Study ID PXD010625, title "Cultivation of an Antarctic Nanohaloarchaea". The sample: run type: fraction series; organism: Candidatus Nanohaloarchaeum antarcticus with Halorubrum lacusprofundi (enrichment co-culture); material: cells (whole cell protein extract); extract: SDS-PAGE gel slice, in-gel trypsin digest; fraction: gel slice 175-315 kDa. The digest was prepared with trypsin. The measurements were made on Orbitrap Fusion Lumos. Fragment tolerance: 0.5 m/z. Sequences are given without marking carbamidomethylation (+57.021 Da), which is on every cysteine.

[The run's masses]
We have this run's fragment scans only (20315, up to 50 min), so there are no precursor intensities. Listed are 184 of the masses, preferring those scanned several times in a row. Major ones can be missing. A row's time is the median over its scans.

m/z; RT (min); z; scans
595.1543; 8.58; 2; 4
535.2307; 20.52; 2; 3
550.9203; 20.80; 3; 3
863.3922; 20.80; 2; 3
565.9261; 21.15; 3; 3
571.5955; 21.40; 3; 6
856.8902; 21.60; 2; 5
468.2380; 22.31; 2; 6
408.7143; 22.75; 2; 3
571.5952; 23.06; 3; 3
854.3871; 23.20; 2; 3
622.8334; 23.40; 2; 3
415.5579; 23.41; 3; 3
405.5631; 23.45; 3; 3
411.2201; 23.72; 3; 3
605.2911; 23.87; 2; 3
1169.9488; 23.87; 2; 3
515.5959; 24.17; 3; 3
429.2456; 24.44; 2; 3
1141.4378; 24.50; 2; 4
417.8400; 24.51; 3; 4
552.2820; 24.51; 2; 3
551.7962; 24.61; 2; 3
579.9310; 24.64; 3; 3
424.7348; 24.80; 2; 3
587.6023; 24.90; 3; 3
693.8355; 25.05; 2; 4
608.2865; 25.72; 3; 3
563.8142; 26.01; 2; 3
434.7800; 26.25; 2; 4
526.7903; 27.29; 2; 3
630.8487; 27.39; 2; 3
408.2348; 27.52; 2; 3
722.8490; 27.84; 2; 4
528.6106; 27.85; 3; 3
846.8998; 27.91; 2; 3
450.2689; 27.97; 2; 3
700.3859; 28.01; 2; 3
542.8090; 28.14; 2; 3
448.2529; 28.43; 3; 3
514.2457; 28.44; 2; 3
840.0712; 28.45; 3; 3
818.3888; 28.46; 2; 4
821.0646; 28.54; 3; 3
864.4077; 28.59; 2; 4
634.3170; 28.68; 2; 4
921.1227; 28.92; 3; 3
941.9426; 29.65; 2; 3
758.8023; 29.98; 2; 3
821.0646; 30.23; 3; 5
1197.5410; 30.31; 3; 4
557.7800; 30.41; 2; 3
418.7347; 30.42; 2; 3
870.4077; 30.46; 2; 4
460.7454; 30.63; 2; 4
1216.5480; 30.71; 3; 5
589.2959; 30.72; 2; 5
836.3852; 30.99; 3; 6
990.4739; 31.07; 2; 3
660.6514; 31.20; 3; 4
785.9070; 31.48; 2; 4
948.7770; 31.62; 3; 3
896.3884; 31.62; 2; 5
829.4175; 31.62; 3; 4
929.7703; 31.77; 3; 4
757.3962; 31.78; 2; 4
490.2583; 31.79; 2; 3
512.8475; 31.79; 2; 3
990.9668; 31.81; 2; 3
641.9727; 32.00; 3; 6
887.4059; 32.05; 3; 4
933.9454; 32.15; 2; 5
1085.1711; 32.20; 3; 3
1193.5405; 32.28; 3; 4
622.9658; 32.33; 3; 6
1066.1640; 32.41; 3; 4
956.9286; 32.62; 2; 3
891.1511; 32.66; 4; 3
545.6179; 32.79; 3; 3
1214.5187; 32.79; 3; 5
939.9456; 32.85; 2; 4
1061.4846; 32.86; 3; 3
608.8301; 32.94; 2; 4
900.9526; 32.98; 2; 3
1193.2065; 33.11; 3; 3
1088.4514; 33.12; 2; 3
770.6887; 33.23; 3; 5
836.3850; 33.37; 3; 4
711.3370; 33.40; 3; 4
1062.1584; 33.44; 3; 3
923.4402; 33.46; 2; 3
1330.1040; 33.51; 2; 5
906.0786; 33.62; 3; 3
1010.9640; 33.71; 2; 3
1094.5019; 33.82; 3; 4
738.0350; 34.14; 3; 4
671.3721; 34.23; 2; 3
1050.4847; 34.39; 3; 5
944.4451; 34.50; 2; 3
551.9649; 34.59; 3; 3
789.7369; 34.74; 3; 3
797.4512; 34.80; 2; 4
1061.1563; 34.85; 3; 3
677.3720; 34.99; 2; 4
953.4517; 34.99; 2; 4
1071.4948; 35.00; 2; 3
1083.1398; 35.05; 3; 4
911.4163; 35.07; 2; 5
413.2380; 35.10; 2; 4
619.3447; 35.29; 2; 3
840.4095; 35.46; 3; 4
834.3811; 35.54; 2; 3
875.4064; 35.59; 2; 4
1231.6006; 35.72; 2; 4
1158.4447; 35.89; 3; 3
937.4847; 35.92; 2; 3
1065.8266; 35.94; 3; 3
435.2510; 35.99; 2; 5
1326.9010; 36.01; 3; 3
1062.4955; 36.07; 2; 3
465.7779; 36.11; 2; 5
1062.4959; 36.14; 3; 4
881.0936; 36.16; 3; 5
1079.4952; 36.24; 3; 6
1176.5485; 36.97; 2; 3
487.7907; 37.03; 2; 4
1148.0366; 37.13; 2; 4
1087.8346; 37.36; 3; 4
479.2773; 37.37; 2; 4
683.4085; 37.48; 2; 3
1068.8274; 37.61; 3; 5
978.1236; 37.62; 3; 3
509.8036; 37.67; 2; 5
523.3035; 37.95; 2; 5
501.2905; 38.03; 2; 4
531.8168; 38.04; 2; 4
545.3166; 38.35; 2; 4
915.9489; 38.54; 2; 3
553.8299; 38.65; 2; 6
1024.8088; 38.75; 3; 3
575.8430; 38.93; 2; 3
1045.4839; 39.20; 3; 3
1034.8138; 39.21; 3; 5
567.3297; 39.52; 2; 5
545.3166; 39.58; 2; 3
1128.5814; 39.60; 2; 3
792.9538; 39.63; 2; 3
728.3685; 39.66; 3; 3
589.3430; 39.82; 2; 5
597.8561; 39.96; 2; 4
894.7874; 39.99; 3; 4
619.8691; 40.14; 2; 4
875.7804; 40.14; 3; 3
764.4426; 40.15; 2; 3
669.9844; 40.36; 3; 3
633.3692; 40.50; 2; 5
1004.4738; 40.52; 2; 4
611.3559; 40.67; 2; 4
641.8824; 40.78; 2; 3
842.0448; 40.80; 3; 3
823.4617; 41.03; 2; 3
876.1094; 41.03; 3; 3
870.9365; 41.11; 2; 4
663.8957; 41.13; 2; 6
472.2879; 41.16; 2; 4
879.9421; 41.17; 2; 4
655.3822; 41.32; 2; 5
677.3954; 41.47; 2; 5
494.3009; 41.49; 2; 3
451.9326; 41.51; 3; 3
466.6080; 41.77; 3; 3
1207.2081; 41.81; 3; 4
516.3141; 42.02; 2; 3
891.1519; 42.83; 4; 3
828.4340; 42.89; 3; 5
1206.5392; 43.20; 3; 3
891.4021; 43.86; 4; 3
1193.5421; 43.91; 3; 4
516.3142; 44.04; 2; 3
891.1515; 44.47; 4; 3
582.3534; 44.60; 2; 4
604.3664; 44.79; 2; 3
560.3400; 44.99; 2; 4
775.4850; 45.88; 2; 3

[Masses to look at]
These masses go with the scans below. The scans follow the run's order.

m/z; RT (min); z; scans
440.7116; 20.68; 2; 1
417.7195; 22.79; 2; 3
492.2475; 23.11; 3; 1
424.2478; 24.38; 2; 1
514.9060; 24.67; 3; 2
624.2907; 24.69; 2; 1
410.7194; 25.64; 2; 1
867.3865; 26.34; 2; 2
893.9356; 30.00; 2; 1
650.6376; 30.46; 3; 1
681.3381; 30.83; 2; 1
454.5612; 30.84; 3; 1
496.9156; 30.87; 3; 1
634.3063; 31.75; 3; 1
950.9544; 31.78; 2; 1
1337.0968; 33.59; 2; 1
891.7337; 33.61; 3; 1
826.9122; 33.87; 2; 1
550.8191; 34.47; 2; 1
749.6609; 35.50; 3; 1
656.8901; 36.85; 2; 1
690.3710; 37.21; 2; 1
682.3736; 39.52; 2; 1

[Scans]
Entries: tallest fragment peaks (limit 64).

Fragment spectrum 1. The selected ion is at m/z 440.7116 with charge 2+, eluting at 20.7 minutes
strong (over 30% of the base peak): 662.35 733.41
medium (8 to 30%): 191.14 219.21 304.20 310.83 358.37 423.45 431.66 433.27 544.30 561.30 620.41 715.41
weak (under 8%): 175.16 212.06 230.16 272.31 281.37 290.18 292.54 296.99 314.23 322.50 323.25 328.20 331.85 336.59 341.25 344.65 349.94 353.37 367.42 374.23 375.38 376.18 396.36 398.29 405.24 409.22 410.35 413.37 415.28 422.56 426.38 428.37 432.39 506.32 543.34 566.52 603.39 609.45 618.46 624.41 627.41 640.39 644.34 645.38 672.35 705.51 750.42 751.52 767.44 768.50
Putative peptide: FATQEER (fairly confident, 95%)
Identified fragments:
y1 175.16
y2 304.20
y3 433.27
y4 561.30
y5 662.35
y6 733.41
b2 219.21
y3-H2O 415.28
y4-H2O 543.34
y4-NH3 544.30
y5-H2O 644.34
y6-H2O 715.41
y6-H2O²⁺ 358.37
a2 191.14
p-H2O²⁺ 431.66

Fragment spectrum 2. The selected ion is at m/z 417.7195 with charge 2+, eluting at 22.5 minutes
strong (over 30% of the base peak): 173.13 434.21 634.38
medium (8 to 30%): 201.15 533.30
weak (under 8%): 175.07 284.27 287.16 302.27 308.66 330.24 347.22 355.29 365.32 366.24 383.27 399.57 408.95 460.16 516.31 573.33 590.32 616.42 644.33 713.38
Putative peptide: SLTVSGDR (confident, 99%)
Identified fragments:
y1 175.07
y3 347.22
y4 434.21
y5 533.30
y6 634.38
b2 201.15
b3 302.27
y3-NH3 330.24
y5-NH3 516.31
y6-H2O 616.42
y6-H2O²⁺ 308.66
y7-H2O²⁺ 365.32
b3-H2O 284.27
b4-H2O 383.27
a2 173.13
p-H2O²⁺ 408.95

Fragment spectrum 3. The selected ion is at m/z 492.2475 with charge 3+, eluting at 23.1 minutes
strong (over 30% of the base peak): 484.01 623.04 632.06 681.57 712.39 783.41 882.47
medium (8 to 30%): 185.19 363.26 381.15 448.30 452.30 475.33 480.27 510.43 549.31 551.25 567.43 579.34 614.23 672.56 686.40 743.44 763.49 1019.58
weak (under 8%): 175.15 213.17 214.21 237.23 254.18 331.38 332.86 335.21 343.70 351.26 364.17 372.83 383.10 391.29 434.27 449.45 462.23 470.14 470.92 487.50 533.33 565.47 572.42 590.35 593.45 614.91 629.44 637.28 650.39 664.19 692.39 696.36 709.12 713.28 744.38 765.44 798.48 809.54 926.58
Putative peptide: LVENHVAYTGSER (confident, 99%)
Identified fragments:
y1 175.15
y3 391.29
y4 448.30
y5 549.31
y6 712.39
y7 783.41
y8 882.47
y9 1019.58
y9²⁺ 510.43
y10²⁺ 567.43
y11²⁺ 632.06
y12²⁺ 681.57
b2 213.17
b5 593.45
b6 692.39
b7 763.49
b8 926.58
y7-H2O 765.44
y11-H2O²⁺ 623.04
y12-H2O²⁺ 672.56
a2 185.19
y4+i 449.45
y6+i 713.28

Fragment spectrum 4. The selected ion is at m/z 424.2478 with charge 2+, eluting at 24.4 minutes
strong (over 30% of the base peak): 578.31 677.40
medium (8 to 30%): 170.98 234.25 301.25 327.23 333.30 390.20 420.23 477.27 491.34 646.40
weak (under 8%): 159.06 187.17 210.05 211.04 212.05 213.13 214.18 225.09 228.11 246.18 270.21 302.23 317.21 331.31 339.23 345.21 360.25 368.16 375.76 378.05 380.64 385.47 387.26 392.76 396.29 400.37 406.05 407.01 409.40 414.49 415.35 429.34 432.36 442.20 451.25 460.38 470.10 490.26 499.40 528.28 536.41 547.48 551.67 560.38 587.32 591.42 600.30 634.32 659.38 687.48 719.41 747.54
Putative peptide: GLVSASVSK (fairly confident, 95%)
Identified fragments:
y2 234.25
y3 333.30
y4 420.23
y5 491.34
y6 578.31
y7 677.40
b2 170.98
b3 270.21
y6-H2O 560.38
y7-H2O 659.38

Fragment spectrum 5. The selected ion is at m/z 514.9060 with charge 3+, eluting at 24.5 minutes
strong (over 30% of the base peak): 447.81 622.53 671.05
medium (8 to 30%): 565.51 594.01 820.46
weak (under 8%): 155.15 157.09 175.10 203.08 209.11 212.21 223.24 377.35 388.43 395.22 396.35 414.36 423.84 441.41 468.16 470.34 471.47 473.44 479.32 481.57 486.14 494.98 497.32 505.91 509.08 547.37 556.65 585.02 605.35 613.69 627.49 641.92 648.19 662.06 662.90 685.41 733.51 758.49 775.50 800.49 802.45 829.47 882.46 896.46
Putative peptide: SDPGGPWAGTGDGRGR (confident, 99%)
Identified fragments:
y4²⁺ 223.24
y9²⁺ 423.84
y11²⁺ 565.51
y12²⁺ 594.01
y13²⁺ 622.53
y14²⁺ 671.05
y14³⁺ 447.81
b2 203.08
y9-NH3 829.47
y14-H2O²⁺ 662.06
p-H2O³⁺ 509.08

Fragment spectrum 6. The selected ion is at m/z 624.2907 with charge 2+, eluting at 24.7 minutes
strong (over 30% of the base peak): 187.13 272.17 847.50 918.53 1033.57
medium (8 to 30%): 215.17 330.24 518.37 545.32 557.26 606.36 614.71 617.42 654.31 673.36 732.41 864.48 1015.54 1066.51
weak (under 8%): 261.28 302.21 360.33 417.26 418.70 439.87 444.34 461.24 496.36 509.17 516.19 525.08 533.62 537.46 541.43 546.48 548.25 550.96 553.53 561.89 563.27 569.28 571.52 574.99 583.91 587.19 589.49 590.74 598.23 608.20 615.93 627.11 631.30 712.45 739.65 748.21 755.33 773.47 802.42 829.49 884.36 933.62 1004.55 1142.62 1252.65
Putative peptide: DVDADDVGTVGGK (confident, 99%)
Identified fragments:
y3 261.28
y4 360.33
y5 461.24
y6 518.37
y7 617.42
y8 732.41
y9 847.50
y10 918.53
y11 1033.57
b2 215.17
b3 330.24
b5 516.19
b6 631.30
y5-NH3 444.34
y9-H2O 829.49
y11-H2O 1015.54
b7-H2O 712.45
a2 187.13
a3 302.21

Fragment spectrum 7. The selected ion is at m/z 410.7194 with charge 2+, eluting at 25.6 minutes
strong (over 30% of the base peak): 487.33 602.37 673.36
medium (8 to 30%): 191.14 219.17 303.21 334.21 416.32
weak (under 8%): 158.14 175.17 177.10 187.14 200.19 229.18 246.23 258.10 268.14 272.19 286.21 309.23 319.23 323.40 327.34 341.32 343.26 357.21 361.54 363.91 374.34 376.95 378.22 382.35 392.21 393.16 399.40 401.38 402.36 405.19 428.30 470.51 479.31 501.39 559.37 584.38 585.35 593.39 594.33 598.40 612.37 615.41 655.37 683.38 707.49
Putative peptide: FADAIGAR (confident, 99%)
Identified fragments:
y1 175.17
y3 303.21
y4 416.32
y5 487.33
y6 602.37
y7 673.36
b2 219.17
b3 334.21
b4 405.19
y3-NH3 286.21
y4-NH3 399.40
y6-H2O 584.38
y7-H2O 655.37
a2 191.14

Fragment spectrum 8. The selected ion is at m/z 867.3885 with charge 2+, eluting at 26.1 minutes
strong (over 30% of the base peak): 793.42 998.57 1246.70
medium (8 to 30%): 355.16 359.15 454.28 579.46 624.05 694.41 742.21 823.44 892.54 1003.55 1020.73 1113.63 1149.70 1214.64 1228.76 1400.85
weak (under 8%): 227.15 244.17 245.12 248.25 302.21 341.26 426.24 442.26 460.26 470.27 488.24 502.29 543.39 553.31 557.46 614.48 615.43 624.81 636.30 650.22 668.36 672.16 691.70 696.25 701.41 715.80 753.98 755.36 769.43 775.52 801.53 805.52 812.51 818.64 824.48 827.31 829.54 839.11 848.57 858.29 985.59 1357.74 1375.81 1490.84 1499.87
Putative peptide: GGEDEPEQVVDTTETK (confident, 99%)
Identified fragments:
y2 248.25
y5 579.46
y6 694.41
y7 793.42
y8 892.54
y9 1020.73
y10 1149.70
y11 1246.70
y11²⁺ 624.05
y12 1375.81
y13 1490.84
y15²⁺ 839.11
b3 244.17
b4 359.15
b5 488.24
y7-H2O 775.52
y9-NH3 1003.55
y11-H2O 1228.76
b3-NH3 227.15
b4-H2O 341.26
b5-H2O 470.27
b7-H2O 696.25

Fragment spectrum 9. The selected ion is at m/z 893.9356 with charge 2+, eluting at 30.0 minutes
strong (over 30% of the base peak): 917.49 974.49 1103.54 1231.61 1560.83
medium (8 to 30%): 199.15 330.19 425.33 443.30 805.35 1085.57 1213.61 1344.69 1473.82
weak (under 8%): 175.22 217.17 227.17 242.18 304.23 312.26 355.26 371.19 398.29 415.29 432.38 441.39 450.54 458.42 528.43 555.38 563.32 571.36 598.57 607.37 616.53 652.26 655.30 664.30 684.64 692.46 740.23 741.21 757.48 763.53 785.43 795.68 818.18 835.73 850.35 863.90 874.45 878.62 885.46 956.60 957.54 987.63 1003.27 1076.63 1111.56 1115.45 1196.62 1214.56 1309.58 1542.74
Putative peptide: LISELQEGPQEMQER (confident, 99%)
Identified fragments:
y1 175.22
y2 304.23
y3 432.38
y4 563.32
y5 692.46
y7 917.49
y8 974.49
y9 1103.54
y10 1231.61
y10²⁺ 616.53
y11 1344.69
y12 1473.82
y13 1560.83
b2 227.17
b4 443.30
y8-H2O 956.60
y8-NH3 957.54
y9-H2O 1085.57
y10-H2O 1213.61
y13-H2O 1542.74
b4-H2O 425.33
a2 199.15
a5 528.43

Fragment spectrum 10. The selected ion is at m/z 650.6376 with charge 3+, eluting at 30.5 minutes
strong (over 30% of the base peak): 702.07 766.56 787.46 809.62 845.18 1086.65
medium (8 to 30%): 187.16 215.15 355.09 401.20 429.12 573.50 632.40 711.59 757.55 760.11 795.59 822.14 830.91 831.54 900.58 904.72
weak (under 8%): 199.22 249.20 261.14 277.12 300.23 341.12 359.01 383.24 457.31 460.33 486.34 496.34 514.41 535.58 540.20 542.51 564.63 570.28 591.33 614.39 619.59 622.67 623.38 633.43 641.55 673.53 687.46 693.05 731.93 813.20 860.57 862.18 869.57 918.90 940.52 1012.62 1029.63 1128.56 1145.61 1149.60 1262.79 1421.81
Putative peptide: AAFEEGTVPWTEGDERR (confident, 99%)
Identified fragments:
y3 460.33
y5 632.40
y9 1145.61
y9²⁺ 573.50
y11²⁺ 673.53
y12²⁺ 702.07
y13²⁺ 766.56
y14²⁺ 830.91
y15²⁺ 904.72
y13-H2O²⁺ 757.55
y14-H2O²⁺ 822.14
b4-H2O 401.20
b8-H2O 787.46
y5+i 633.43

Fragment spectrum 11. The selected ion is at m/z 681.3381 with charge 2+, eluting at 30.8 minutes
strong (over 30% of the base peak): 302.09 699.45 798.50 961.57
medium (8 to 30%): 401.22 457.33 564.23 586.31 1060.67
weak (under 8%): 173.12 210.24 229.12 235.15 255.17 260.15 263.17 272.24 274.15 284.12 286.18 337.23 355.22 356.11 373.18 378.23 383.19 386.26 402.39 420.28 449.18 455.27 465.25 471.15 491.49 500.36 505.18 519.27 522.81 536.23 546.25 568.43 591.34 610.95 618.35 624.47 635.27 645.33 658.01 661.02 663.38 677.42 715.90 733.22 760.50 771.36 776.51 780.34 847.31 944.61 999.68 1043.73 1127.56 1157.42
Putative peptide: DGEVYVLEANPR (confident, 99%)
Identified fragments:
y2 272.24
y3 386.26
y4 457.33
y5 586.31
y6 699.45
y7 798.50
y8 961.57
y9 1060.67
b2 173.12
b3 302.09
b4 401.22
b5 564.23
b6 663.38
b3-H2O 284.12
b4-H2O 383.19
b5-H2O 546.25
a3 274.15
a4 373.18
a5 536.23
a6 635.27
b4+i 402.39

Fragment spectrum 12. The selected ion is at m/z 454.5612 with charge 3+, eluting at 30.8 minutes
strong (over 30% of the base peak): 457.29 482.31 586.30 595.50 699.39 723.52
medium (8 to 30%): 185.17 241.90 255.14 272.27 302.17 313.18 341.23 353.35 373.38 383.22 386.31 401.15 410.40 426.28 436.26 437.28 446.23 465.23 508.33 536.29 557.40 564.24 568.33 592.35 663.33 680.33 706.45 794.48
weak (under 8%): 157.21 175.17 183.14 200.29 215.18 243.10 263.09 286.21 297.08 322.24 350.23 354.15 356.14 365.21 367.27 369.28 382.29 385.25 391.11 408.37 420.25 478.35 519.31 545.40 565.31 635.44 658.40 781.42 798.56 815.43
Same neutral mass as scan 11, in a different charge state and at about the same time. Recurring here: scan 11's b5, b6, y2, y3, y4, y5, y6 and y7.
Putative peptide: DGEVYVLEANPR (confident, 99%)
Identified fragments:
y1 175.17
y2 272.27
y3 386.31
y4 457.29
y5 586.30
y6 699.39
y6²⁺ 350.23
y7 798.56
y10²⁺ 595.50
b3 302.17
b4 401.15
b5 564.24
b6 663.33
y1-H2O 157.21
y2-NH3 255.14
y5-H2O 568.33
y6-H2O²⁺ 341.23
y7-NH3 781.42
b4-H2O 383.22
a5 536.29
b5+i 565.31

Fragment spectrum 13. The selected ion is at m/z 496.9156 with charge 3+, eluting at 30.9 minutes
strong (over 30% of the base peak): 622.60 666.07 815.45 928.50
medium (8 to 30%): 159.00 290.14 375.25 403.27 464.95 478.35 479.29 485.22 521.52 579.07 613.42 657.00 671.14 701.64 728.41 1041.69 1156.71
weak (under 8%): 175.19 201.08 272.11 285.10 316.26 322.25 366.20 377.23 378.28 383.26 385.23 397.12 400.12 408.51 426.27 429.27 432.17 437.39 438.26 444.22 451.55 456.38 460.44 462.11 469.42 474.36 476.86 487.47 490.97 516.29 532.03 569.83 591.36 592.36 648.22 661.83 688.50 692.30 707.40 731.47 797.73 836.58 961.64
Putative peptide: SASSDILSDKYFR (confident, 99%)
Identified fragments:
y1 175.19
y2 322.25
y3 485.22
y4 613.42
y5 728.41
y6 815.45
y6²⁺ 408.51
y7 928.50
y7²⁺ 464.95
y8 1041.69
y8²⁺ 521.52
y9 1156.71
y9²⁺ 579.07
y10²⁺ 622.60
y11²⁺ 666.07
y12²⁺ 701.64
b2 159.00
y11-H2O²⁺ 657.00

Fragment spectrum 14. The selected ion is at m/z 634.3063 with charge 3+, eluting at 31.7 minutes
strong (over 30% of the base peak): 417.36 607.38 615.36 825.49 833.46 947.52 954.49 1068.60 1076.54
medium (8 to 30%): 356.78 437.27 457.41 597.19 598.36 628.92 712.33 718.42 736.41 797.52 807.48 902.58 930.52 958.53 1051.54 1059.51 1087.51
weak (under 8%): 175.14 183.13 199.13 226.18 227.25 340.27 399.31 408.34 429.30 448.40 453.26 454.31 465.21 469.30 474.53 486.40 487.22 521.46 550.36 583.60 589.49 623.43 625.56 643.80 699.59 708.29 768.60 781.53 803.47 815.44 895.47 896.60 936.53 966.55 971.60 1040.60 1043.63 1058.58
Putative peptide: KNADGEPIENPEGLFDR (confident, 99%)
Identified fragments:
y1 175.14
y3 437.27
y4 550.36
y5 607.38
y6 736.41
y7 833.46
y7²⁺ 417.36
y8 947.52
y8²⁺ 474.53
y9 1076.54
y11²⁺ 643.80
b4 429.30
b5 486.40
b6 615.36
b7 712.33
b7²⁺ 356.78
b8 825.49
b9 954.49
b10 1068.60
y6-H2O 718.42
y7-H2O 815.44
y8-NH3 930.52
y9-H2O 1058.58
y9-NH3 1059.51
b2-NH3 226.18
b6-NH3 598.36
b8-H2O 807.48
b9-H2O 936.53
b10-NH3 1051.54
b15-H2O²⁺ 797.52

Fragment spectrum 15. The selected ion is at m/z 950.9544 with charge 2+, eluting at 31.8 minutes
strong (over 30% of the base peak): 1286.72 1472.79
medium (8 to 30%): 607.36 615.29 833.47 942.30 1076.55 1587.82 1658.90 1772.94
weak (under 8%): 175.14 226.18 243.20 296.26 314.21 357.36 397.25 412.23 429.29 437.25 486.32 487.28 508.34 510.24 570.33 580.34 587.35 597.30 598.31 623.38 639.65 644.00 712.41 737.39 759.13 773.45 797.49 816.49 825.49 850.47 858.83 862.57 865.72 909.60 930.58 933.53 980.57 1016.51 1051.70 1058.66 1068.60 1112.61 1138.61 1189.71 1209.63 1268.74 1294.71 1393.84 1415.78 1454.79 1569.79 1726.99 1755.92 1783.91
The same neutral mass as scan 14, at another charge and at about the same time. Recurring here: that scan's b8, b10, y1, y3, y5, y7, y9 and y11²⁺.
Putative peptide: KNADGEPIENPEGLFDR (confident, 99%)
Identified fragments:
y1 175.14
y3 437.25
y5 607.36
y7 833.47
y9 1076.55
y10 1189.71
y11 1286.72
y11²⁺ 644.00
y12 1415.78
y13 1472.79
y14 1587.82
y15 1658.90
y16 1772.94
b2 243.20
b3 314.21
b4 429.29
b5 486.32
b6 615.29
b7 712.41
b8 825.49
b10 1068.60
b12 1294.71
b16 1726.99
y7-NH3 816.49
y8-NH3 930.58
y9-H2O 1058.66
y11-H2O 1268.74
y13-H2O 1454.79
y14-H2O 1569.79
y16-NH3 1755.92
b2-NH3 226.18
b3-H2O 296.26
b4-NH3 412.23
b6-H2O 597.30
b6-NH3 598.31
a6 587.35
p-H2O²⁺ 942.30

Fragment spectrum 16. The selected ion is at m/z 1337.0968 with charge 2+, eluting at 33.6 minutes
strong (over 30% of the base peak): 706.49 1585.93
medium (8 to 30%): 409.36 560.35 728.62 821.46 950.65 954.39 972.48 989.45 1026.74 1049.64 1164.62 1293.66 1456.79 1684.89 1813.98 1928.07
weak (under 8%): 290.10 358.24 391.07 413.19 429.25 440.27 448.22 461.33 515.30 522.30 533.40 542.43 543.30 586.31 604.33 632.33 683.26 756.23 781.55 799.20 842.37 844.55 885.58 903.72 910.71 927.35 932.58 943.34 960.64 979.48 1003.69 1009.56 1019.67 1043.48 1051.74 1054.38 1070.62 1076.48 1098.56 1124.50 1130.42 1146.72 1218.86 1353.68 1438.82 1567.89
Putative peptide: CETGLANNEVEYEDVEDPSIYVK (confident, 99%)
Identified fragments:
y3 409.36
y4 522.30
y6 706.49
y7 821.46
y8 950.65
y9 1049.64
y10 1164.62
y11 1293.66
y12 1456.79
y13 1585.93
y14 1684.89
y15 1813.98
y16 1928.07
b2 290.10
b3 391.07
b4 448.22
b6 632.33
b9 989.45
y8-H2O 932.58
y10-H2O 1146.72
y12-H2O 1438.82
y13-H2O 1567.89
b5-H2O 543.30
b8-H2O 842.37
b9-NH3 972.48
b10-H2O 1070.62
a5 533.40
a6 604.33

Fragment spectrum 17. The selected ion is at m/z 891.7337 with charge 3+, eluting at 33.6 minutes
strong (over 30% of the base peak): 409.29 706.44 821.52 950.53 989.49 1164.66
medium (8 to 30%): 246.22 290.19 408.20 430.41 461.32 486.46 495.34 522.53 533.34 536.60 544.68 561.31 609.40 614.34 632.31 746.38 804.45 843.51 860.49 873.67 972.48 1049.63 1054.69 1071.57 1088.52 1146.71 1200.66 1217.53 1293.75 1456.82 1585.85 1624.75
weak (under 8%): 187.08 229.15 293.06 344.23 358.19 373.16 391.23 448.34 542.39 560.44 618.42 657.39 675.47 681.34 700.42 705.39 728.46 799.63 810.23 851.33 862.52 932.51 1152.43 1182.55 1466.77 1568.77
Same neutral mass as scan 16, in a different charge state and at about the same time. Shared peaks include scan 16's y6, y7, y8, y9, y10, y11, y12 and y13.
Putative peptide: CETGLANNEVEYEDVEDPSIYVK (confident, 99%)
Identified fragments:
y2 246.22
y3 409.29
y4 522.53
y5 609.40
y6 706.44
y7 821.52
y8 950.53
y9 1049.63
y10 1164.66
y11 1293.75
y12 1456.82
y13 1585.85
b2 290.19
b3 391.23
b4 448.34
b5 561.31
b6 632.31
b7 746.38
b8 860.49
b9 989.49
b9²⁺ 495.34
b10 1088.52
b11 1217.53
b14 1624.75
b15²⁺ 862.52
y2-NH3 229.15
y8-H2O 932.51
y10-H2O 1146.71
y13-NH3 1568.77
b3-H2O 373.16
b6-H2O 614.34
b7-H2O 728.46
b9-NH3 972.48
b10-NH3 1071.57
a5 533.34

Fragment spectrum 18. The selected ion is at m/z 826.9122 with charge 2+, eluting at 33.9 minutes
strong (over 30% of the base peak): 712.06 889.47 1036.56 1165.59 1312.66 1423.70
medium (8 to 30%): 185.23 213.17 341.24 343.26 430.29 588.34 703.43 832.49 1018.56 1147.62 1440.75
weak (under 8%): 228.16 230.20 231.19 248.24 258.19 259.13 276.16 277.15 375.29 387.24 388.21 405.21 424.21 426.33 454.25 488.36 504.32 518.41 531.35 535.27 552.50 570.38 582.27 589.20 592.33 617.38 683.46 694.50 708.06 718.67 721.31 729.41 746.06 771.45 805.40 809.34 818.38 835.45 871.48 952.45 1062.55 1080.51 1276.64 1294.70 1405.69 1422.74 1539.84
Putative peptide: IVQFEFGEDGTSPVK (confident, 99%)
Identified fragments:
y3 343.26
y4 430.29
y5 531.35
y6 588.34
y7 703.43
y8 832.49
y9 889.47
y10 1036.56
y11 1165.59
y12 1312.66
y13 1440.75
y14 1539.84
b2 213.17
b3 341.24
b4 488.36
b5 617.38
y2-H2O 228.16
y6-H2O 570.38
y9-H2O 871.48
y10-H2O 1018.56
y11-H2O 1147.62
y12-H2O 1294.70
y13-H2O 1422.74
y13-NH3 1423.70
y13-H2O²⁺ 712.06
a2 185.23
y6+i 589.20

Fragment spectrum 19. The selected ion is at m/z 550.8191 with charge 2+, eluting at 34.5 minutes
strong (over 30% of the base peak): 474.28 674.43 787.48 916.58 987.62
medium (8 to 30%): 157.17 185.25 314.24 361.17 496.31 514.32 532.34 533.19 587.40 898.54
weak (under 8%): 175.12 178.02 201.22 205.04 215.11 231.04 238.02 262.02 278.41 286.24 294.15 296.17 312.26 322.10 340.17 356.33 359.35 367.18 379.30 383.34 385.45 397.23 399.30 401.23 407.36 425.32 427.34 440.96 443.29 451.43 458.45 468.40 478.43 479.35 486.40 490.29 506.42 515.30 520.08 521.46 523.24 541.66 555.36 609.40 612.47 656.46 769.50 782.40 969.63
Putative peptide: LAELSILGER (confident, 99%)
Identified fragments:
y1 175.12
y3 361.17
y4 474.28
y5 587.40
y6 674.43
y7 787.48
y8 916.58
y9 987.62
b2 185.25
b3 314.24
b4 427.34
b5 514.32
y6-H2O 656.46
y9-H2O 969.63
b3-H2O 296.17
b5-H2O 496.31
b6-H2O 609.40
a4 399.30
a2 or y1-H2O 157.17
y8-H2O or a9 898.54
b5+i 515.30

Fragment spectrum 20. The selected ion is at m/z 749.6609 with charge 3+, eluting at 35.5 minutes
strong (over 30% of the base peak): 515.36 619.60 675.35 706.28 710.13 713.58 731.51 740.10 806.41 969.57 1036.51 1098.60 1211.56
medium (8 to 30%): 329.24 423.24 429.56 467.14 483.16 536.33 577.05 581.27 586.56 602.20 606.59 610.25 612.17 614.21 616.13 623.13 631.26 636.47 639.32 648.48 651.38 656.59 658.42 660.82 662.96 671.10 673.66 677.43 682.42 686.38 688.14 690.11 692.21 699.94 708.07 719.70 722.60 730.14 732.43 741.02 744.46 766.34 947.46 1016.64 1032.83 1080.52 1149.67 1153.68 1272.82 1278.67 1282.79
Putative peptide: GSDYIGDQEAIEYMCSVGPR (confident, 99%)
Identified fragments:
y3 329.24
y5 515.36
y6 675.35
y7 806.41
y8 969.57
y9 1098.60
y10 1211.56
y10²⁺ 606.59
y12²⁺ 706.28
b4 423.24
b5 536.33
b10 1036.51
b11 1149.67
b12 1278.67
y9-H2O 1080.52
b9-H2O 947.46

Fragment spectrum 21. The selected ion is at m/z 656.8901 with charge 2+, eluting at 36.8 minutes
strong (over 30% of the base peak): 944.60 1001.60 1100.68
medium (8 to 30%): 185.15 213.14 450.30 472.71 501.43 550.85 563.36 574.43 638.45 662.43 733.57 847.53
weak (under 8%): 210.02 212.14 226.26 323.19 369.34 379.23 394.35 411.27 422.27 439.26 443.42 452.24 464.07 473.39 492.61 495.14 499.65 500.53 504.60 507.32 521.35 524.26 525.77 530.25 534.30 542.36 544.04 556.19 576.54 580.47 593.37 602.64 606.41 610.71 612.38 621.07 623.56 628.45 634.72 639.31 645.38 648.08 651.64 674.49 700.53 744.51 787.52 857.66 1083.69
Putative peptide: VIVGPNAVLAFGR (confident, 99%)
Identified fragments:
y3 379.23
y4 450.30
y5 563.36
y6 662.43
y7 733.57
y8 847.53
y9 944.60
y9²⁺ 472.71
y10 1001.60
y10²⁺ 501.43
y11 1100.68
y11²⁺ 550.85
b2 213.14
b4 369.34
b6 580.47
y6-NH3 645.38
y11-NH3 1083.69
a2 185.15

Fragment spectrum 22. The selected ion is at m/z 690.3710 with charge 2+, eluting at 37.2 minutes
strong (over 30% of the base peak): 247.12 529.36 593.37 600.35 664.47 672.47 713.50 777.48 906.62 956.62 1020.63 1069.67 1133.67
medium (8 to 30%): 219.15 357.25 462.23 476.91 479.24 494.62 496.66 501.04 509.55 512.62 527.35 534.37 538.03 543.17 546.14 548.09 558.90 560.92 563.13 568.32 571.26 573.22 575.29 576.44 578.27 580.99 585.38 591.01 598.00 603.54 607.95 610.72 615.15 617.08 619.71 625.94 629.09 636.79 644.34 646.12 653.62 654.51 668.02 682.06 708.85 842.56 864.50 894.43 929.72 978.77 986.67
Putative peptide: VFINEIASLAM[+15.9949]R (confident, 99%)
Identified fragments:
y5 593.37
y6 664.47
y7 777.48
y8 906.62
y9 1020.63
y10 1133.67
b2 247.12
b5 603.54
b5-H2O 585.38
a2 219.15
a5 or y5-H2O 575.29

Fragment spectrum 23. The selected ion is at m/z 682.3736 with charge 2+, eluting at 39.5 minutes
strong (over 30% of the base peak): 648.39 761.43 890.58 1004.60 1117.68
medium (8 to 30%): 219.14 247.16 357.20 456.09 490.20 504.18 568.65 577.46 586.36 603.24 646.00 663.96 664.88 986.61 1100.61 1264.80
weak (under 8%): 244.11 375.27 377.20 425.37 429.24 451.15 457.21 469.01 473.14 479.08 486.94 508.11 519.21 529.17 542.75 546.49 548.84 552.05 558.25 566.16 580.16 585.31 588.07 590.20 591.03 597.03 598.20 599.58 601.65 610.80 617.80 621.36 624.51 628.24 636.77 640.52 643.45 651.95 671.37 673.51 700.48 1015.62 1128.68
Compared with scan 22, the neutral mass is about 15.99 Da lighter. Shared peaks include that scan's b2 and b5. Moved by the same mass: scan 22's y5 to 577.46, y6 to 648.39, y7 to 761.43, y8 to 890.58, y9 to 1004.60.
Putative peptide: VFINEIASLAMR (confident, 99%)
Identified fragments:
y3 377.20
y4 490.20
y5 577.46
y6 648.39
y7 761.43
y8 890.58
y9 1004.60
y10 1117.68
y11 1264.80
b2 247.16
b5 603.24
y9-H2O 986.61
y10-NH3 1100.61
b5-H2O 585.31
b5-NH3 586.36
a2 219.14
p-H2O²⁺ 673.51

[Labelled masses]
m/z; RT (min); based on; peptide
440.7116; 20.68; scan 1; FATQEER
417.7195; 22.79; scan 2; SLTVSGDR
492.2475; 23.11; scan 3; LVENHVAYTGSER
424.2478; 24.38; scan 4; GLVSASVSK
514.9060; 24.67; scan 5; SDPGGPWAGTGDGRGR
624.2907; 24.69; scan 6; DVDADDVGTVGGK
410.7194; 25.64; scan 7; FADAIGAR
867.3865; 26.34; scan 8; GGEDEPEQVVDTTETK
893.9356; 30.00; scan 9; LISELQEGPQEMQER
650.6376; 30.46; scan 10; AAFEEGTVPWTEGDERR
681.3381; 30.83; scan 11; DGEVYVLEANPR
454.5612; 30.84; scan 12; DGEVYVLEANPR
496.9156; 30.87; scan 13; SASSDILSDKYFR
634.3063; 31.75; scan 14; KNADGEPIENPEGLFDR
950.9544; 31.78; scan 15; KNADGEPIENPEGLFDR
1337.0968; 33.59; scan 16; CETGLANNEVEYEDVEDPSIYVK
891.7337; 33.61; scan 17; CETGLANNEVEYEDVEDPSIYVK
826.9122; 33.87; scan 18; IVQFEFGEDGTSPVK
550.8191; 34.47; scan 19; LAELSILGER
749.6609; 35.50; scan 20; GSDYIGDQEAIEYMCSVGPR
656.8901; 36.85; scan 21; VIVGPNAVLAFGR
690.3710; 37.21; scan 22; VFINEIASLAM[+15.9949]R
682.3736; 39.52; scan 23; VFINEIASLAMR